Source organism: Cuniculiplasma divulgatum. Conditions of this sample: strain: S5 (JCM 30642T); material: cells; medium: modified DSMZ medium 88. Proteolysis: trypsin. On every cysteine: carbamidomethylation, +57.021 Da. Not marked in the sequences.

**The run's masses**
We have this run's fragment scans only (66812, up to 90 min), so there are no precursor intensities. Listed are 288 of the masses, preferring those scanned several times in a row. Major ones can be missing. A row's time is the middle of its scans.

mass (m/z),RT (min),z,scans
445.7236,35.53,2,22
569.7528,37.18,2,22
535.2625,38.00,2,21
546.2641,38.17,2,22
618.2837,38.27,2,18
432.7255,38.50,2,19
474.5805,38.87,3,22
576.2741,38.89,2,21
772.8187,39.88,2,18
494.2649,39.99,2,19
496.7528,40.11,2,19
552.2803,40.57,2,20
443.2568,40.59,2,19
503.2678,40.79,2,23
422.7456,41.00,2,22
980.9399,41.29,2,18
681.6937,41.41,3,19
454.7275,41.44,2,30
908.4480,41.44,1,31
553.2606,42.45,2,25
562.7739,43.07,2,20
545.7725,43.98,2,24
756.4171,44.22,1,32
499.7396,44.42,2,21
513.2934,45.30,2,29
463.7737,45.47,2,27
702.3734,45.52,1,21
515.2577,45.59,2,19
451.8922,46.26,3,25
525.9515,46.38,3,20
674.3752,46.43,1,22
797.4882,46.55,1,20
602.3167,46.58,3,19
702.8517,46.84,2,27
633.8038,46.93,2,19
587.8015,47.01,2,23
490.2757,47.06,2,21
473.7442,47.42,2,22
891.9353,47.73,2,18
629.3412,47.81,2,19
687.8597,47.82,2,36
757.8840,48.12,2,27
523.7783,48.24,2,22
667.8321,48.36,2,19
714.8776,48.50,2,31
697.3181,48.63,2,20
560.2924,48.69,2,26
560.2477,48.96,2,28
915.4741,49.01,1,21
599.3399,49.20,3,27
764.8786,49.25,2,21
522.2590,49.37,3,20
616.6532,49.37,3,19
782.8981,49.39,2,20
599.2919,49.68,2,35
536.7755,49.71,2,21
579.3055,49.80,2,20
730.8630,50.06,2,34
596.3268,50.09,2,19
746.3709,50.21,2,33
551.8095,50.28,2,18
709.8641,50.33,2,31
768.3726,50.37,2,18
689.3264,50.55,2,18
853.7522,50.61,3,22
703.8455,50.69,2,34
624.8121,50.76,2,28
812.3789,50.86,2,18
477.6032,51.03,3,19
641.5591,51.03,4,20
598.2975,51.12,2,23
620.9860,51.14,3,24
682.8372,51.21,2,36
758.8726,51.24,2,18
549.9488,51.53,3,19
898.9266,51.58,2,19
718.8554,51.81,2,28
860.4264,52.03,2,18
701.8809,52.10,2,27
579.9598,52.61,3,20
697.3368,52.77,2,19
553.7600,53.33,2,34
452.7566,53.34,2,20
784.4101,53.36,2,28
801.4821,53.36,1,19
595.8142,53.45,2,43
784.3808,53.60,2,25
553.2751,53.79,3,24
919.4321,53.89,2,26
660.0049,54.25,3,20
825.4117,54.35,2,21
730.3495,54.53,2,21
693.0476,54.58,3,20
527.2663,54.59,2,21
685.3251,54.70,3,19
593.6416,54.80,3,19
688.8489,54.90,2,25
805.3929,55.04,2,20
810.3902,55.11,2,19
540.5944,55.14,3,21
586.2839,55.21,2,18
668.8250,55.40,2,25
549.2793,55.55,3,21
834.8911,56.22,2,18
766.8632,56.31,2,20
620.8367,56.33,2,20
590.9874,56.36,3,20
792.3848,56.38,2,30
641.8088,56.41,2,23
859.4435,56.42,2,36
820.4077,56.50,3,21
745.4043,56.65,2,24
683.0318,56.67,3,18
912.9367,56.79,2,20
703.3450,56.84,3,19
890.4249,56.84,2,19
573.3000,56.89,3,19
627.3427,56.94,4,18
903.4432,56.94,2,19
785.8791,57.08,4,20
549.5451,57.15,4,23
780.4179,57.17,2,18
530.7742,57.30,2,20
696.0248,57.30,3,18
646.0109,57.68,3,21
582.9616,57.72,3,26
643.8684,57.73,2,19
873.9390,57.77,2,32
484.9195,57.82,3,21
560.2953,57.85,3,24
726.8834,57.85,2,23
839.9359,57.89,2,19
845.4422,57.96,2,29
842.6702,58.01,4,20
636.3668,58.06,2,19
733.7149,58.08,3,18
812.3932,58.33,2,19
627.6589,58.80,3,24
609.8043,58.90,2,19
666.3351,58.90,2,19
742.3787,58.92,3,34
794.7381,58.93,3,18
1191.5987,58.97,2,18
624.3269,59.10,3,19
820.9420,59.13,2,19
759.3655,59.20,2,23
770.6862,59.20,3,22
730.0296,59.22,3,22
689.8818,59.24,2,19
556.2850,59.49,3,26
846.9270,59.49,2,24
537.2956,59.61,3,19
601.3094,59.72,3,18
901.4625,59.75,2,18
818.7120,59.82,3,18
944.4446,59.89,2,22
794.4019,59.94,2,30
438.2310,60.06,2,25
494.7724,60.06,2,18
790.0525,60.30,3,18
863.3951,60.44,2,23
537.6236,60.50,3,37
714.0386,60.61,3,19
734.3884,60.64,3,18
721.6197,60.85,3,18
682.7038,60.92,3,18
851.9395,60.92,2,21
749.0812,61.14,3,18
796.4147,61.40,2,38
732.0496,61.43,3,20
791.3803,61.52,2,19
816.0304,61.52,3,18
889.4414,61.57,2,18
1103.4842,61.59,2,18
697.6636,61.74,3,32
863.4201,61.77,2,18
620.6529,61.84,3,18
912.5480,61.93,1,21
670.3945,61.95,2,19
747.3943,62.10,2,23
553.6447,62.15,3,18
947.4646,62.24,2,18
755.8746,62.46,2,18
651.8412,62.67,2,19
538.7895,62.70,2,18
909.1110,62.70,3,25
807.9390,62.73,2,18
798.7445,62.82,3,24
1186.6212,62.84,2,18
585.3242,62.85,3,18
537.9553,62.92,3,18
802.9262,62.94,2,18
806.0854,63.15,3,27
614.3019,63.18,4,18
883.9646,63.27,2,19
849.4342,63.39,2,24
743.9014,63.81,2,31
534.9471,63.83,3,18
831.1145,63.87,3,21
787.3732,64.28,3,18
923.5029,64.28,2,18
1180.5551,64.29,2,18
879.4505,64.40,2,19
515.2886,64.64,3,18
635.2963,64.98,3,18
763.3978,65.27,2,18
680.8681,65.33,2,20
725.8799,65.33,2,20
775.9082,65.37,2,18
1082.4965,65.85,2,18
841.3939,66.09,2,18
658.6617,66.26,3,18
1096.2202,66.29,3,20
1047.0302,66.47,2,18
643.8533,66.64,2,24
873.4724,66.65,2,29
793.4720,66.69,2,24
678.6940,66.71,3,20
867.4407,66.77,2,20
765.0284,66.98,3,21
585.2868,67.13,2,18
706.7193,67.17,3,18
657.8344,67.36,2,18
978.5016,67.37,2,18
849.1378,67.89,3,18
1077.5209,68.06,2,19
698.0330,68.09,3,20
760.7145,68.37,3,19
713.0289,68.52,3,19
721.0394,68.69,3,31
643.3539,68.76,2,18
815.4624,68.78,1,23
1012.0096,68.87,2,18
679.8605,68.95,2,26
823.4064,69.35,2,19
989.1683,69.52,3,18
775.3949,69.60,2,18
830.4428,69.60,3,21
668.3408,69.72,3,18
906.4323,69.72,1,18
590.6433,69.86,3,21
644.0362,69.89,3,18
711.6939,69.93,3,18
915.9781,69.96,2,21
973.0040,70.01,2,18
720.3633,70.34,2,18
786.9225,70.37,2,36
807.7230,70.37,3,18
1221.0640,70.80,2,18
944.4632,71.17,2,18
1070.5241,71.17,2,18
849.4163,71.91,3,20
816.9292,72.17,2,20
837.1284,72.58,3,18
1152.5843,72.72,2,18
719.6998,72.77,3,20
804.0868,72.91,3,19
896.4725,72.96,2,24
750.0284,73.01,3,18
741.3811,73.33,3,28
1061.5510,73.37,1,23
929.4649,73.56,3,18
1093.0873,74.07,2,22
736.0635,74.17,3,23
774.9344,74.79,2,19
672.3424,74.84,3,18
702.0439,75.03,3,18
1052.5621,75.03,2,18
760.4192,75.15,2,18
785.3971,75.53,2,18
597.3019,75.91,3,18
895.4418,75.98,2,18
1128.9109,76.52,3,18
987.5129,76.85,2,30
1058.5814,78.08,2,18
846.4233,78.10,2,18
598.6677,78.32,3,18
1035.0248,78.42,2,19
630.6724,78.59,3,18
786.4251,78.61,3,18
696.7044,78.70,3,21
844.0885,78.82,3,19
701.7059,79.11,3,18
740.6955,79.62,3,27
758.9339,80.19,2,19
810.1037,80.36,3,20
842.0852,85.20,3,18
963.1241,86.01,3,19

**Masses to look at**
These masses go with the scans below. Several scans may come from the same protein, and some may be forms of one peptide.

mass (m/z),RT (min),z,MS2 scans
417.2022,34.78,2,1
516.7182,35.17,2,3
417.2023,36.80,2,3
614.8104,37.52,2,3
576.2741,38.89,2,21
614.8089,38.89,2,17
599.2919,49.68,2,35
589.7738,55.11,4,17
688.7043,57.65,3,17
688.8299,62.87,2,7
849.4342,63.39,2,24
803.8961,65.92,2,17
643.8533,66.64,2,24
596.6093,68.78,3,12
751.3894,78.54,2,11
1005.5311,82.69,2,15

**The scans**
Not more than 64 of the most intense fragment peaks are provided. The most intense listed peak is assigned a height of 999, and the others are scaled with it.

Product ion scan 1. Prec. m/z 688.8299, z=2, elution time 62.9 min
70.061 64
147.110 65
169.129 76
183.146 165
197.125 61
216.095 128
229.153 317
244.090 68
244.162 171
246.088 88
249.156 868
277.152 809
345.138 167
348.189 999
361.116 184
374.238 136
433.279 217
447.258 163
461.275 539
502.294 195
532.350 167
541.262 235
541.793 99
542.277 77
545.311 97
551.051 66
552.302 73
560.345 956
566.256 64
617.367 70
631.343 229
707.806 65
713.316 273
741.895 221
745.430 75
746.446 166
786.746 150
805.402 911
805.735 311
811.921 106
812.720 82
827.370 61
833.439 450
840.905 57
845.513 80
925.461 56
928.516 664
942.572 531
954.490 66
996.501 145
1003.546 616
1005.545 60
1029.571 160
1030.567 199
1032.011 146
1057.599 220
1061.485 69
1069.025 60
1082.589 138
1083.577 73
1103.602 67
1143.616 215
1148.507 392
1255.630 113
Best match: AHIDEFNSFSPL
ID confidence: 0.50
Peak identities:
y2: 229.153
b5: 566.256
b6: 713.316
b7: 827.370
b9: 1061.485
b10: 1148.507

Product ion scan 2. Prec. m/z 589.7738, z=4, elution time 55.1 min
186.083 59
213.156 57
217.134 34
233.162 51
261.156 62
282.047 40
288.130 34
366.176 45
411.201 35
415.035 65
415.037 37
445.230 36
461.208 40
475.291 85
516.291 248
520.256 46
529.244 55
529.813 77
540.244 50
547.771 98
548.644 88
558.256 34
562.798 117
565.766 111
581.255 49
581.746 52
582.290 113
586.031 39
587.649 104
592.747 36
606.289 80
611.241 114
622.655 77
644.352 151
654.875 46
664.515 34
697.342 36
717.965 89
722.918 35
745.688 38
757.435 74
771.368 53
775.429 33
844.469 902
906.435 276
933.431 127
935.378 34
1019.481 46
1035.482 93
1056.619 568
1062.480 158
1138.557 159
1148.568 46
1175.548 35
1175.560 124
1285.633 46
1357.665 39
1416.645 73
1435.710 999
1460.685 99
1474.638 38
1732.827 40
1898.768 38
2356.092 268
Best match: LHDYLEADNFVNNDLNNAHK
ID confidence: 0.90
Peak identities:
b3: 366.176
y9^2+: 520.256
b4: 529.244
b6: 771.368
y10: 1138.557
y11: 1285.633
parent: 2356.092

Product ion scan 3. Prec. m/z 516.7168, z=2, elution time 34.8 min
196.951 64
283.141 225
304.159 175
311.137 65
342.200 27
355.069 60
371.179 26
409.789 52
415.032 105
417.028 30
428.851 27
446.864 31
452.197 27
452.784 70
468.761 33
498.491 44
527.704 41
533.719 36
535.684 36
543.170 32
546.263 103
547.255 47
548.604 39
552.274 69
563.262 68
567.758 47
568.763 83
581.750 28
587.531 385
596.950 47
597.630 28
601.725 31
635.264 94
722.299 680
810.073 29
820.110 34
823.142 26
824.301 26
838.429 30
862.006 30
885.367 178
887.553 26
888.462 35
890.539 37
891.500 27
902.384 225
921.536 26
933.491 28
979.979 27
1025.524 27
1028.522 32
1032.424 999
Best match: FYSSEDER
ID confidence: 0.98
Peak identities:
a2: 283.141
y2: 304.159
b2: 311.137
y5: 635.264
y6: 722.299
y7: 885.367
parent: 1032.424

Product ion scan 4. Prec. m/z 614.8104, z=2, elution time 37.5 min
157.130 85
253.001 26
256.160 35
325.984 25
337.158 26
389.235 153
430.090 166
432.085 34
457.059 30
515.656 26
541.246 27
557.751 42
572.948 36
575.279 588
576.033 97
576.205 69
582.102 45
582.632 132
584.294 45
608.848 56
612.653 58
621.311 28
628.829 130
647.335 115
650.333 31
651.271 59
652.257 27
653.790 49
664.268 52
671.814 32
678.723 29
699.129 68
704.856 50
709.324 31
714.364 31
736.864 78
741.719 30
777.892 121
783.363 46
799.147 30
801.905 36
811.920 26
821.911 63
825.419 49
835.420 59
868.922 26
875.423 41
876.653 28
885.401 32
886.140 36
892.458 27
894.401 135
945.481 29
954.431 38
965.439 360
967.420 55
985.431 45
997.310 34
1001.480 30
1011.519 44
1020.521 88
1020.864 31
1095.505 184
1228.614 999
Best match: AHQELSLTSDK
ID confidence: 0.90
Peak identities:
b3: 337.158
y6: 650.333
y8-NH3: 875.423
y8: 892.458
y9: 1020.521
parent: 1228.614

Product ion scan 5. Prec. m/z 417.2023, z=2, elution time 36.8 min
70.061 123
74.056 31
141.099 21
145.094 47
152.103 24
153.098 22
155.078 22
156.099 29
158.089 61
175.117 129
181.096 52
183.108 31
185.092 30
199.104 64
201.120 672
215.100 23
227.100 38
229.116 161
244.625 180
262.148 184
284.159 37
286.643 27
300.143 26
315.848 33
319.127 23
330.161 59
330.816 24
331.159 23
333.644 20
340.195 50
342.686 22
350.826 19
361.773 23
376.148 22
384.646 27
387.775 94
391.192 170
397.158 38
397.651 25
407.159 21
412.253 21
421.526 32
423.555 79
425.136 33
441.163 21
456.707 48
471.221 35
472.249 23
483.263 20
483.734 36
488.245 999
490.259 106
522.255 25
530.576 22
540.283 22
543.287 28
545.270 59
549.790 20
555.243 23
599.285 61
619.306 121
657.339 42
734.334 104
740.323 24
Best match: VDESLDR
ID confidence: 0.90
Peak identities:
y1-NH3: 158.089
y1: 175.117
b2: 215.100
y4-H2O: 472.249
y4: 490.259
y5: 619.306
y6: 734.334

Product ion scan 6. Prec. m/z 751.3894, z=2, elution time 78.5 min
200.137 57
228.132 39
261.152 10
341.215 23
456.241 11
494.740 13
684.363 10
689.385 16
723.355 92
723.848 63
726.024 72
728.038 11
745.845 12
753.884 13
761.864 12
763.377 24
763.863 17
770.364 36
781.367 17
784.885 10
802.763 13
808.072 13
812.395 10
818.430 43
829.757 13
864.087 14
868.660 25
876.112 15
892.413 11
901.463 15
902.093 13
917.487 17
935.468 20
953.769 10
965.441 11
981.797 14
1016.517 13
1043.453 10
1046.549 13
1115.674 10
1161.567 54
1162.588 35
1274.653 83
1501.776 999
Best match: NLLDEVESDLLNK
ID confidence: 0.99
Peak identities:
a2: 200.137
b2: 228.132
y2: 261.152
b3: 341.215
b4: 456.241
b6: 684.363
y6: 689.385
y7: 818.430
y8: 917.487
y9: 1046.549
y10: 1161.567
y11: 1274.653
parent: 1501.776

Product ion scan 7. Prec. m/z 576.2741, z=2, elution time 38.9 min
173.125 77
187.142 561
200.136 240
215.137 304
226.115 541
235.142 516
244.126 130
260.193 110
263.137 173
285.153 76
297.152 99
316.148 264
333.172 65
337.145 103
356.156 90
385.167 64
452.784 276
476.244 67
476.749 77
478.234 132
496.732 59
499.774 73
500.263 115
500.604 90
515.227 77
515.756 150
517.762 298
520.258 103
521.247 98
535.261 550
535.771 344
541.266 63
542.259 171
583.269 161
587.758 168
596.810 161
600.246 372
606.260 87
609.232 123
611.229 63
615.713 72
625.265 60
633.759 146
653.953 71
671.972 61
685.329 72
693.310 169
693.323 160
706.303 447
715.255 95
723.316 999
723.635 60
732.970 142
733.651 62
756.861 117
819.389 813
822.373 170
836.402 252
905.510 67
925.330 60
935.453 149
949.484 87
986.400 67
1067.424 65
Best match: SDLISDTSGEK
ID confidence: 0.99
Peak identities:
b3: 316.148
y3: 333.172
y5: 521.247
y7-NH3: 706.303
y7: 723.316
b8: 819.389
y8: 836.402
y9: 949.484

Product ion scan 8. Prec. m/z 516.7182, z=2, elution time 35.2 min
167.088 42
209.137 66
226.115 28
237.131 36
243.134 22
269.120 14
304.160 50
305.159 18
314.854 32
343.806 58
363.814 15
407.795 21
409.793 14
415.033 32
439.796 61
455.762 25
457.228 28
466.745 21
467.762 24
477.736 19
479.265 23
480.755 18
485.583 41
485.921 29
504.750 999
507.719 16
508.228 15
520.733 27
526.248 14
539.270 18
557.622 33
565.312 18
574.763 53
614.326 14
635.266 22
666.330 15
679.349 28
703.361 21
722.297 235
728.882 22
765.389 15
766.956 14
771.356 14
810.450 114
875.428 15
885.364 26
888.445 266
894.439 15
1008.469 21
Same precursor as scan 3 and at about the same time. Shared peaks include scan 3's y2, y5, y6 and y7.
Best match: FYSSEDER
ID confidence: 0.90
Peak identities:
y2: 304.160
parent-H2O^2+: 507.719
y5: 635.266
y6: 722.297
y7: 885.364

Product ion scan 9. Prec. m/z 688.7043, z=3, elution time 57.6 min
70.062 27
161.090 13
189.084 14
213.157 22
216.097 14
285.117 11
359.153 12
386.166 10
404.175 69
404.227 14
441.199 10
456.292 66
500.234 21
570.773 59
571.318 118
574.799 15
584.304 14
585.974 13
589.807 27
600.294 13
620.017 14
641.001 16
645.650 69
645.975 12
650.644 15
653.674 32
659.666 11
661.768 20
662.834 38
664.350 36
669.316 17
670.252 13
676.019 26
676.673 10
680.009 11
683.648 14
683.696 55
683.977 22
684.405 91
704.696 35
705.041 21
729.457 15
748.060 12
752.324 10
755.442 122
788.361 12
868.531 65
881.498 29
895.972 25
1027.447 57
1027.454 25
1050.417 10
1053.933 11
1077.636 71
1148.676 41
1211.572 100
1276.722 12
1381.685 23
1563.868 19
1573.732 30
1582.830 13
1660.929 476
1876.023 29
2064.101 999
Best match: none found

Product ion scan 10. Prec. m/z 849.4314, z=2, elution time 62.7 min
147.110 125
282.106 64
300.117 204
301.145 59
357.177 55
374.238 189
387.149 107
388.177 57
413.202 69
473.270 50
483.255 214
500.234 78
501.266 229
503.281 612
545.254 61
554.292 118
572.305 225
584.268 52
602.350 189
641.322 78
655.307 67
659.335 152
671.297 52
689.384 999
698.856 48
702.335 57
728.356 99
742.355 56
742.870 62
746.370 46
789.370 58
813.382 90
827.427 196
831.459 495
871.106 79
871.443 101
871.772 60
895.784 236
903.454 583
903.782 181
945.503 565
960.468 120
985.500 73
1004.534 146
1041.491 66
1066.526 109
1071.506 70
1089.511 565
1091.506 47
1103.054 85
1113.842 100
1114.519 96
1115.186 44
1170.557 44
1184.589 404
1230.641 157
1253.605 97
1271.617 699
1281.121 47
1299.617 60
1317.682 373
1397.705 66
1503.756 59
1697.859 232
Best match: unassigned

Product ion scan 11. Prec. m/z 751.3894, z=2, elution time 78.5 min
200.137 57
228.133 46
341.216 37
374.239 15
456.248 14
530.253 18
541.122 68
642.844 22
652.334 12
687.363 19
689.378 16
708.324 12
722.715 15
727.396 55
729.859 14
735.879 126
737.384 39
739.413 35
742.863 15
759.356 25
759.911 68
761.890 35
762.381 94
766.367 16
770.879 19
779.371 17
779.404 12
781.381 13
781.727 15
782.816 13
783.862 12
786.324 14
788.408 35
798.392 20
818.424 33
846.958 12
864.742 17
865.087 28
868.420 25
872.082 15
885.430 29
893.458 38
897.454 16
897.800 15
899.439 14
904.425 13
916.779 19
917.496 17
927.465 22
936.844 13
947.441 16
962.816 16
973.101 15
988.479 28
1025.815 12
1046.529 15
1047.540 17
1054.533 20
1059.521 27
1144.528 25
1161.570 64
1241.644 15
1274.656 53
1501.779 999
Same precursor as scan 6 and at about the same time. Recurring here: that scan's b3, b4, y6, y7, y8, y9, y10 and y11.
Best match: NLLDEVESDLLNK
ID confidence: 0.99
Peak identities:
a2: 200.137
b2: 228.133
b3: 341.216
y3: 374.239
b4: 456.248
y6: 689.378
parent-NH3^2+: 742.863
y7: 818.424
y8: 917.496
y9: 1046.529
y9 13C: 1047.540
y10-NH3: 1144.528
y10: 1161.570
b11: 1241.644
y11: 1274.656
parent: 1501.779

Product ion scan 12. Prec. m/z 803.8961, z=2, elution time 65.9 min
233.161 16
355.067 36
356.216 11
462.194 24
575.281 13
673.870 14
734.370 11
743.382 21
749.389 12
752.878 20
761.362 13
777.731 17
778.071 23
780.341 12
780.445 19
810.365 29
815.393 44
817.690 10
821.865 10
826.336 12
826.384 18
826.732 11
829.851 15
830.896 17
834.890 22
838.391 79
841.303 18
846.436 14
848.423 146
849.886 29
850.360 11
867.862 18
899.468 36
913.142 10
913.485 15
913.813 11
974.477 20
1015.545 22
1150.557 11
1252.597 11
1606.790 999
Best match: LLENYVNWIGDDR
ID confidence: 0.90
Peak identities:
b3: 356.216
y4: 462.194
y5: 575.281
y6: 761.362
b7: 846.436
y8: 974.477
parent: 1606.790

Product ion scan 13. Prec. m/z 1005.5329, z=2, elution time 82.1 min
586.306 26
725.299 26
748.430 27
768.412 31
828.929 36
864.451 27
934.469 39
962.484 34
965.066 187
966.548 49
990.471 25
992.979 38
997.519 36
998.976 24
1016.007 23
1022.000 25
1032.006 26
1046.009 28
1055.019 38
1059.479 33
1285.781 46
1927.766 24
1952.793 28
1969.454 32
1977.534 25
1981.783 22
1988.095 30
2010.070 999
Best match: SNFDFNPTLLLPIYVEK
ID confidence: 0.60
Peak identities:
b6: 725.299
y6: 748.430
y11: 1285.781
parent: 2010.070

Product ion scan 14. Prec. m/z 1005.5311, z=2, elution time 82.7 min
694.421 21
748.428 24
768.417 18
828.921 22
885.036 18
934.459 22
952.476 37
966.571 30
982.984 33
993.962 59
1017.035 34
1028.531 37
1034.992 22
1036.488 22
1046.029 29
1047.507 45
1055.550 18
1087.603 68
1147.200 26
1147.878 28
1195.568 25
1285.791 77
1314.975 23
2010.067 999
Best match: SNFDFNPTLLLPIYVEK
ID confidence: 0.60
Peak identities:
y6: 748.428
b9: 1036.488
y11: 1285.791
parent: 2010.067

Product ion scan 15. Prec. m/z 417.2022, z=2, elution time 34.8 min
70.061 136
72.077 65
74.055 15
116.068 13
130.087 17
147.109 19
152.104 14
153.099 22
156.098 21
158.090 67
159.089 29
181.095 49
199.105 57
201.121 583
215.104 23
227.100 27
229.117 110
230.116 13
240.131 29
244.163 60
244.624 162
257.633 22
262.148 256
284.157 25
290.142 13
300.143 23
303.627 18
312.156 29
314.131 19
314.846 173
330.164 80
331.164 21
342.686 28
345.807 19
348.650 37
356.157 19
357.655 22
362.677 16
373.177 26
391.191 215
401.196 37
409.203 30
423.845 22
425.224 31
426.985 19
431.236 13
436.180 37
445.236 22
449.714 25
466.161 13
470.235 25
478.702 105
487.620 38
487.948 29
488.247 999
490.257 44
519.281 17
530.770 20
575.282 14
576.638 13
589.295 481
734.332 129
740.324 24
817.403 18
Same precursor as scan 5, but 2 min earlier. The peaks in common include that scan's b2, y4 and y6.
Best match: VDESLDR
ID confidence: 0.90
Peak identities:
y1-NH3: 158.090
b2: 215.104
y2: 290.142
y4: 490.257
y6: 734.332

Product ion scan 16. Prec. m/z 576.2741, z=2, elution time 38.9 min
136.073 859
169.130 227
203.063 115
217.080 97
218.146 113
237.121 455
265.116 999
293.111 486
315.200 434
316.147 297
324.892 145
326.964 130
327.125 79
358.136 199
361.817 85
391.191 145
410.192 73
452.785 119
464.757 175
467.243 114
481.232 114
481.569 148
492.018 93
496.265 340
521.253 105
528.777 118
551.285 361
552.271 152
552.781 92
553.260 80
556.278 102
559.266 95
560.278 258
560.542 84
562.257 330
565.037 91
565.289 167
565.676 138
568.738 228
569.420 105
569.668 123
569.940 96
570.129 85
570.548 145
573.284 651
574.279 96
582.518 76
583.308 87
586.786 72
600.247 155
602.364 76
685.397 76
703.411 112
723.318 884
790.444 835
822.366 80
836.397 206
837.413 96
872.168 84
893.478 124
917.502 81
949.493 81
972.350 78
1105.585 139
Same precursor as scan 7 and at about the same time. The peaks in common include scan 7's b3, y5, y7, y8 and y9.
Best match: SDLISDTSGEK
ID confidence: 0.90
Peak identities:
b2: 203.063
b3: 316.147
y8-NH3^2+: 410.192
y5: 521.253
y7: 723.318
y8: 836.397
y9: 949.493

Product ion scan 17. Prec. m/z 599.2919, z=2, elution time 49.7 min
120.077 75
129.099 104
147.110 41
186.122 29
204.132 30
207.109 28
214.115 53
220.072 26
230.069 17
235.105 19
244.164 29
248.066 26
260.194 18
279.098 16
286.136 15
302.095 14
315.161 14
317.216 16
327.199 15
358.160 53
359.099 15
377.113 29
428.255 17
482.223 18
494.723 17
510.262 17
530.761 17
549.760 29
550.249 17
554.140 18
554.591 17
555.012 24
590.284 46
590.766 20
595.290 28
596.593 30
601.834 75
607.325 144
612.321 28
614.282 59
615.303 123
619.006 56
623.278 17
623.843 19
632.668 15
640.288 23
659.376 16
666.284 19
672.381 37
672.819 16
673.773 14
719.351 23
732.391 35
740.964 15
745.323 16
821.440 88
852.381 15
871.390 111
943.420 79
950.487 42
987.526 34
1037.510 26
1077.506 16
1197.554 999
Best match: VNIPYYDGEK
ID confidence: 0.85
Peak identities:
y1-H2O: 129.099
y1: 147.110
a2: 186.122
b2: 214.115
y3-H2O: 315.161
b3: 327.199
y9^2+: 549.760
parent-H2O^2+: 590.284
parent-NH3^2+: 590.766
y7: 871.390

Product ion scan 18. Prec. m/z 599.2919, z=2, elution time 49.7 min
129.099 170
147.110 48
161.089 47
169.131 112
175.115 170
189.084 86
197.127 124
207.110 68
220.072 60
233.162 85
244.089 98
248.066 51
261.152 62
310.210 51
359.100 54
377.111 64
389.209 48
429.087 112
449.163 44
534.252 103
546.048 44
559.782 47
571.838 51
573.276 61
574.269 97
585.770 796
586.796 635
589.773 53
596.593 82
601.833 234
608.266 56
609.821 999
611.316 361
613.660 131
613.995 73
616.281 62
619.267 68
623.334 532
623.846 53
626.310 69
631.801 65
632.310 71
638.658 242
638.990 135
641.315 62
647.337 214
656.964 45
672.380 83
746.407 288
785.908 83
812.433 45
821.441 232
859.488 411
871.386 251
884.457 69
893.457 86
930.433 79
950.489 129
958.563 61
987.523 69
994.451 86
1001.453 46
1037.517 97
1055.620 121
Best match: VNIPYYDGEK
ID confidence: 0.60
Peak identities:
y7: 871.386

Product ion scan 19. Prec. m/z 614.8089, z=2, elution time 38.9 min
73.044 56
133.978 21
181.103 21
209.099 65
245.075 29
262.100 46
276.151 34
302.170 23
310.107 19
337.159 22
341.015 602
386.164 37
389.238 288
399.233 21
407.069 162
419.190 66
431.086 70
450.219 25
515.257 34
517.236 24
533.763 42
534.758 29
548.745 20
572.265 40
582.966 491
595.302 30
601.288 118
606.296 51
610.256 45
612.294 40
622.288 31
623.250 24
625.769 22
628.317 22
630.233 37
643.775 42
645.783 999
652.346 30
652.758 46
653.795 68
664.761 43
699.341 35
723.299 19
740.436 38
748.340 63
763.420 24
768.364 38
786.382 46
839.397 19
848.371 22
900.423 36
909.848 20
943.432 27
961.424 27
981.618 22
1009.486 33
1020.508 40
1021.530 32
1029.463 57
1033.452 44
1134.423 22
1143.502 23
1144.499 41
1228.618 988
Best match: AHQELSLTSDK
ID confidence: 0.90
Peak identities:
b3: 337.159
y4: 450.219
parent-NH3^2+: 606.296
y7: 763.420
y9: 1020.508
parent: 1228.618

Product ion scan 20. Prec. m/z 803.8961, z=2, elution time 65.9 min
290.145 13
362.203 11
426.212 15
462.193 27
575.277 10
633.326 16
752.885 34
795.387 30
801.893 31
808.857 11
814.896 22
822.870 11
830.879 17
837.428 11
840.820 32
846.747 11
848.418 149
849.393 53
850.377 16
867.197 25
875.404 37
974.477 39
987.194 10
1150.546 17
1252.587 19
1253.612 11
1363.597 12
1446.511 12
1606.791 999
Same precursor as scan 12 and at about the same time. Recurring here: that scan's y4, y5 and y8.
Best match: LLENYVNWIGDDR
ID confidence: 0.90
Peak identities:
y2: 290.145
y4: 462.193
y5: 575.277
b5: 633.326
parent-NH3^2+: 795.387
y7: 875.404
y8: 974.477
y11-NH3: 1363.597
parent: 1606.791

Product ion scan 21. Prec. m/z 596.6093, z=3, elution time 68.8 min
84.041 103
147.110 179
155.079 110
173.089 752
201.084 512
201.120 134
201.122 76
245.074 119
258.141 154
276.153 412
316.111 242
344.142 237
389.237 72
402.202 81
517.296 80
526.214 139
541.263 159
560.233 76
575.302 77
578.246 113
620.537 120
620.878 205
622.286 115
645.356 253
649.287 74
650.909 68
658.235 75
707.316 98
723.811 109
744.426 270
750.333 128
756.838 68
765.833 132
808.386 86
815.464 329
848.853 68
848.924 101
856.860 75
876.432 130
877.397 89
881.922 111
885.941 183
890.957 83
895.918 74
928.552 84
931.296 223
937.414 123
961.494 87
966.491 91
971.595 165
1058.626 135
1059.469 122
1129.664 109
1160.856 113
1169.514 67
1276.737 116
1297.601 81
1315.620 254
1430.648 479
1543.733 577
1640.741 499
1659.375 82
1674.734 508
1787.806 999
Best match: no peptide assigned

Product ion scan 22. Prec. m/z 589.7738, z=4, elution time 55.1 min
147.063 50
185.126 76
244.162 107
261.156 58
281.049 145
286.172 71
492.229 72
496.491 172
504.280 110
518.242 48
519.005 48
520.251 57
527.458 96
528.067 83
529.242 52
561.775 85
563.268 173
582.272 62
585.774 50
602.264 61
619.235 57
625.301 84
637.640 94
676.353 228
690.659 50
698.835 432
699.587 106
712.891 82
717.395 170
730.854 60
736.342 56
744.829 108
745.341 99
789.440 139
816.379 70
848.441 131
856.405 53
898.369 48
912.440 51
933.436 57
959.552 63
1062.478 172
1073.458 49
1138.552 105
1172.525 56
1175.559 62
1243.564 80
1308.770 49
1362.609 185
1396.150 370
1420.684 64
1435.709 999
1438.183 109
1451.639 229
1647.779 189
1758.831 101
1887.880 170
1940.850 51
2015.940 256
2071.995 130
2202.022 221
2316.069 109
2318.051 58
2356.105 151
Same precursor as scan 2 and at about the same time. Shared peaks include that scan's b4, y9^2+ and y10.
Best match: LHDYLEADNFVNNDLNNAHK
ID confidence: 0.60
Peak identities:
y9^2+: 520.251
b4: 529.242
y10: 1138.552
b16: 1887.880
parent: 2356.105

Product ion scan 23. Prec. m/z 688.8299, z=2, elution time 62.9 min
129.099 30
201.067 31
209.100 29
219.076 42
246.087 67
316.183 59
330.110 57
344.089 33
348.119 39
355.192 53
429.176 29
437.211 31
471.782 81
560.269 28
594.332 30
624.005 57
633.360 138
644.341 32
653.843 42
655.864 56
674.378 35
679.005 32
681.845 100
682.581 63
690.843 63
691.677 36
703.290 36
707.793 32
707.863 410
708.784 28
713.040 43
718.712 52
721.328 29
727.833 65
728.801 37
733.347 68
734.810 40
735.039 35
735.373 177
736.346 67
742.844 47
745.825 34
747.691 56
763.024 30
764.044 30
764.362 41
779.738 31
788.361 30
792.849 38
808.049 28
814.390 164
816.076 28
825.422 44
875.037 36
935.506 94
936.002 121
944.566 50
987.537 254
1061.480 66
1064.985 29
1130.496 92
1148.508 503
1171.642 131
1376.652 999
Best match: unassigned

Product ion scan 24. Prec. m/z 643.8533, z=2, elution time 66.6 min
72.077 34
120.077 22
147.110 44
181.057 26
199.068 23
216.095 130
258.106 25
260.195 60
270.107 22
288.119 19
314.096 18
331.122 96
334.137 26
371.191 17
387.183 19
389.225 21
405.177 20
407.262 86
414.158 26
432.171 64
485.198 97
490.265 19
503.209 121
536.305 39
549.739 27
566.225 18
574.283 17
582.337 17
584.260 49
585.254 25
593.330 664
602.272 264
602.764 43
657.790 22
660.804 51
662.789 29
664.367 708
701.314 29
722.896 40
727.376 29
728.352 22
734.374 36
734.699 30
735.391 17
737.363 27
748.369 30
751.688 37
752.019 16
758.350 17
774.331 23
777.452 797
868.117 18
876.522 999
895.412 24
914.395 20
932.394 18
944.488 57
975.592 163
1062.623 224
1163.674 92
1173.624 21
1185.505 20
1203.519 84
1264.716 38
Best match: not identified

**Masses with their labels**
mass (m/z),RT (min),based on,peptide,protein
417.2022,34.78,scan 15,VDESLDR,Type III restriction-modification system subunit M (A0A1N5WEP3)
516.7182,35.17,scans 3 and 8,FYSSEDER,Type III restriction-modification system subunit M (A0A1N5WEP3)
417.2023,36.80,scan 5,VDESLDR,Type III restriction-modification system subunit M (A0A1N5WEP3)
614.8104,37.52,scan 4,AHQELSLTSDK,Type III restriction-modification system subunit M (A0A1N5WEP3)
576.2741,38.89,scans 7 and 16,SDLISDTSGEK,Type III restriction-modification system subunit M (A0A1N5WEP3)
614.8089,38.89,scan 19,AHQELSLTSDK,Type III restriction-modification system subunit M (A0A1N5WEP3)
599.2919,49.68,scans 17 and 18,VNIPYYDGEK,Type III restriction-modification system subunit M (A0A1N5WEP3)
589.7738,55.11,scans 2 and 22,LHDYLEADNFVNNDLNNAHK,Type III restriction-modification system subunit M (A0A1N5WEP3)
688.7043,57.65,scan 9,unlabelled,-
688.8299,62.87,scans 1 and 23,AHIDEFNSFSPL (uncertain),"Type III restriction-modification system subunit M (A0A1N5WEP3), if the peptide is right"
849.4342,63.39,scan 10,unlabelled,-
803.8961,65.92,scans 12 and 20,LLENYVNWIGDDR,Type III restriction-modification system subunit M (A0A1N5WEP3)
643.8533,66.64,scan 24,unlabelled,-
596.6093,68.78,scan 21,unlabelled,-
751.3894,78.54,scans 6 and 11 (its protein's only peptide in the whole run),NLLDEVESDLLNK,proS (rests on one peptide)
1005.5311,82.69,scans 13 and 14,SNFDFNPTLLLPIYVEK (uncertain),"Type III restriction-modification system subunit M (A0A1N5WEP3), if the peptide is right"

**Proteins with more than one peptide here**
- Scans 2, 3, 4, 5, 7, 8, 12, 15, 16, 17, 19 and 20: 7 peptides of Type III restriction-modification system subunit M (CSP5_1793, A0A1N5WEP3). These scans cover residues 111-118, 220-230, 346-356, 667-679, 697-716 and 880-896 of its 991 residues. Scans 1, 13, 14, 18 and 22 may belong here too.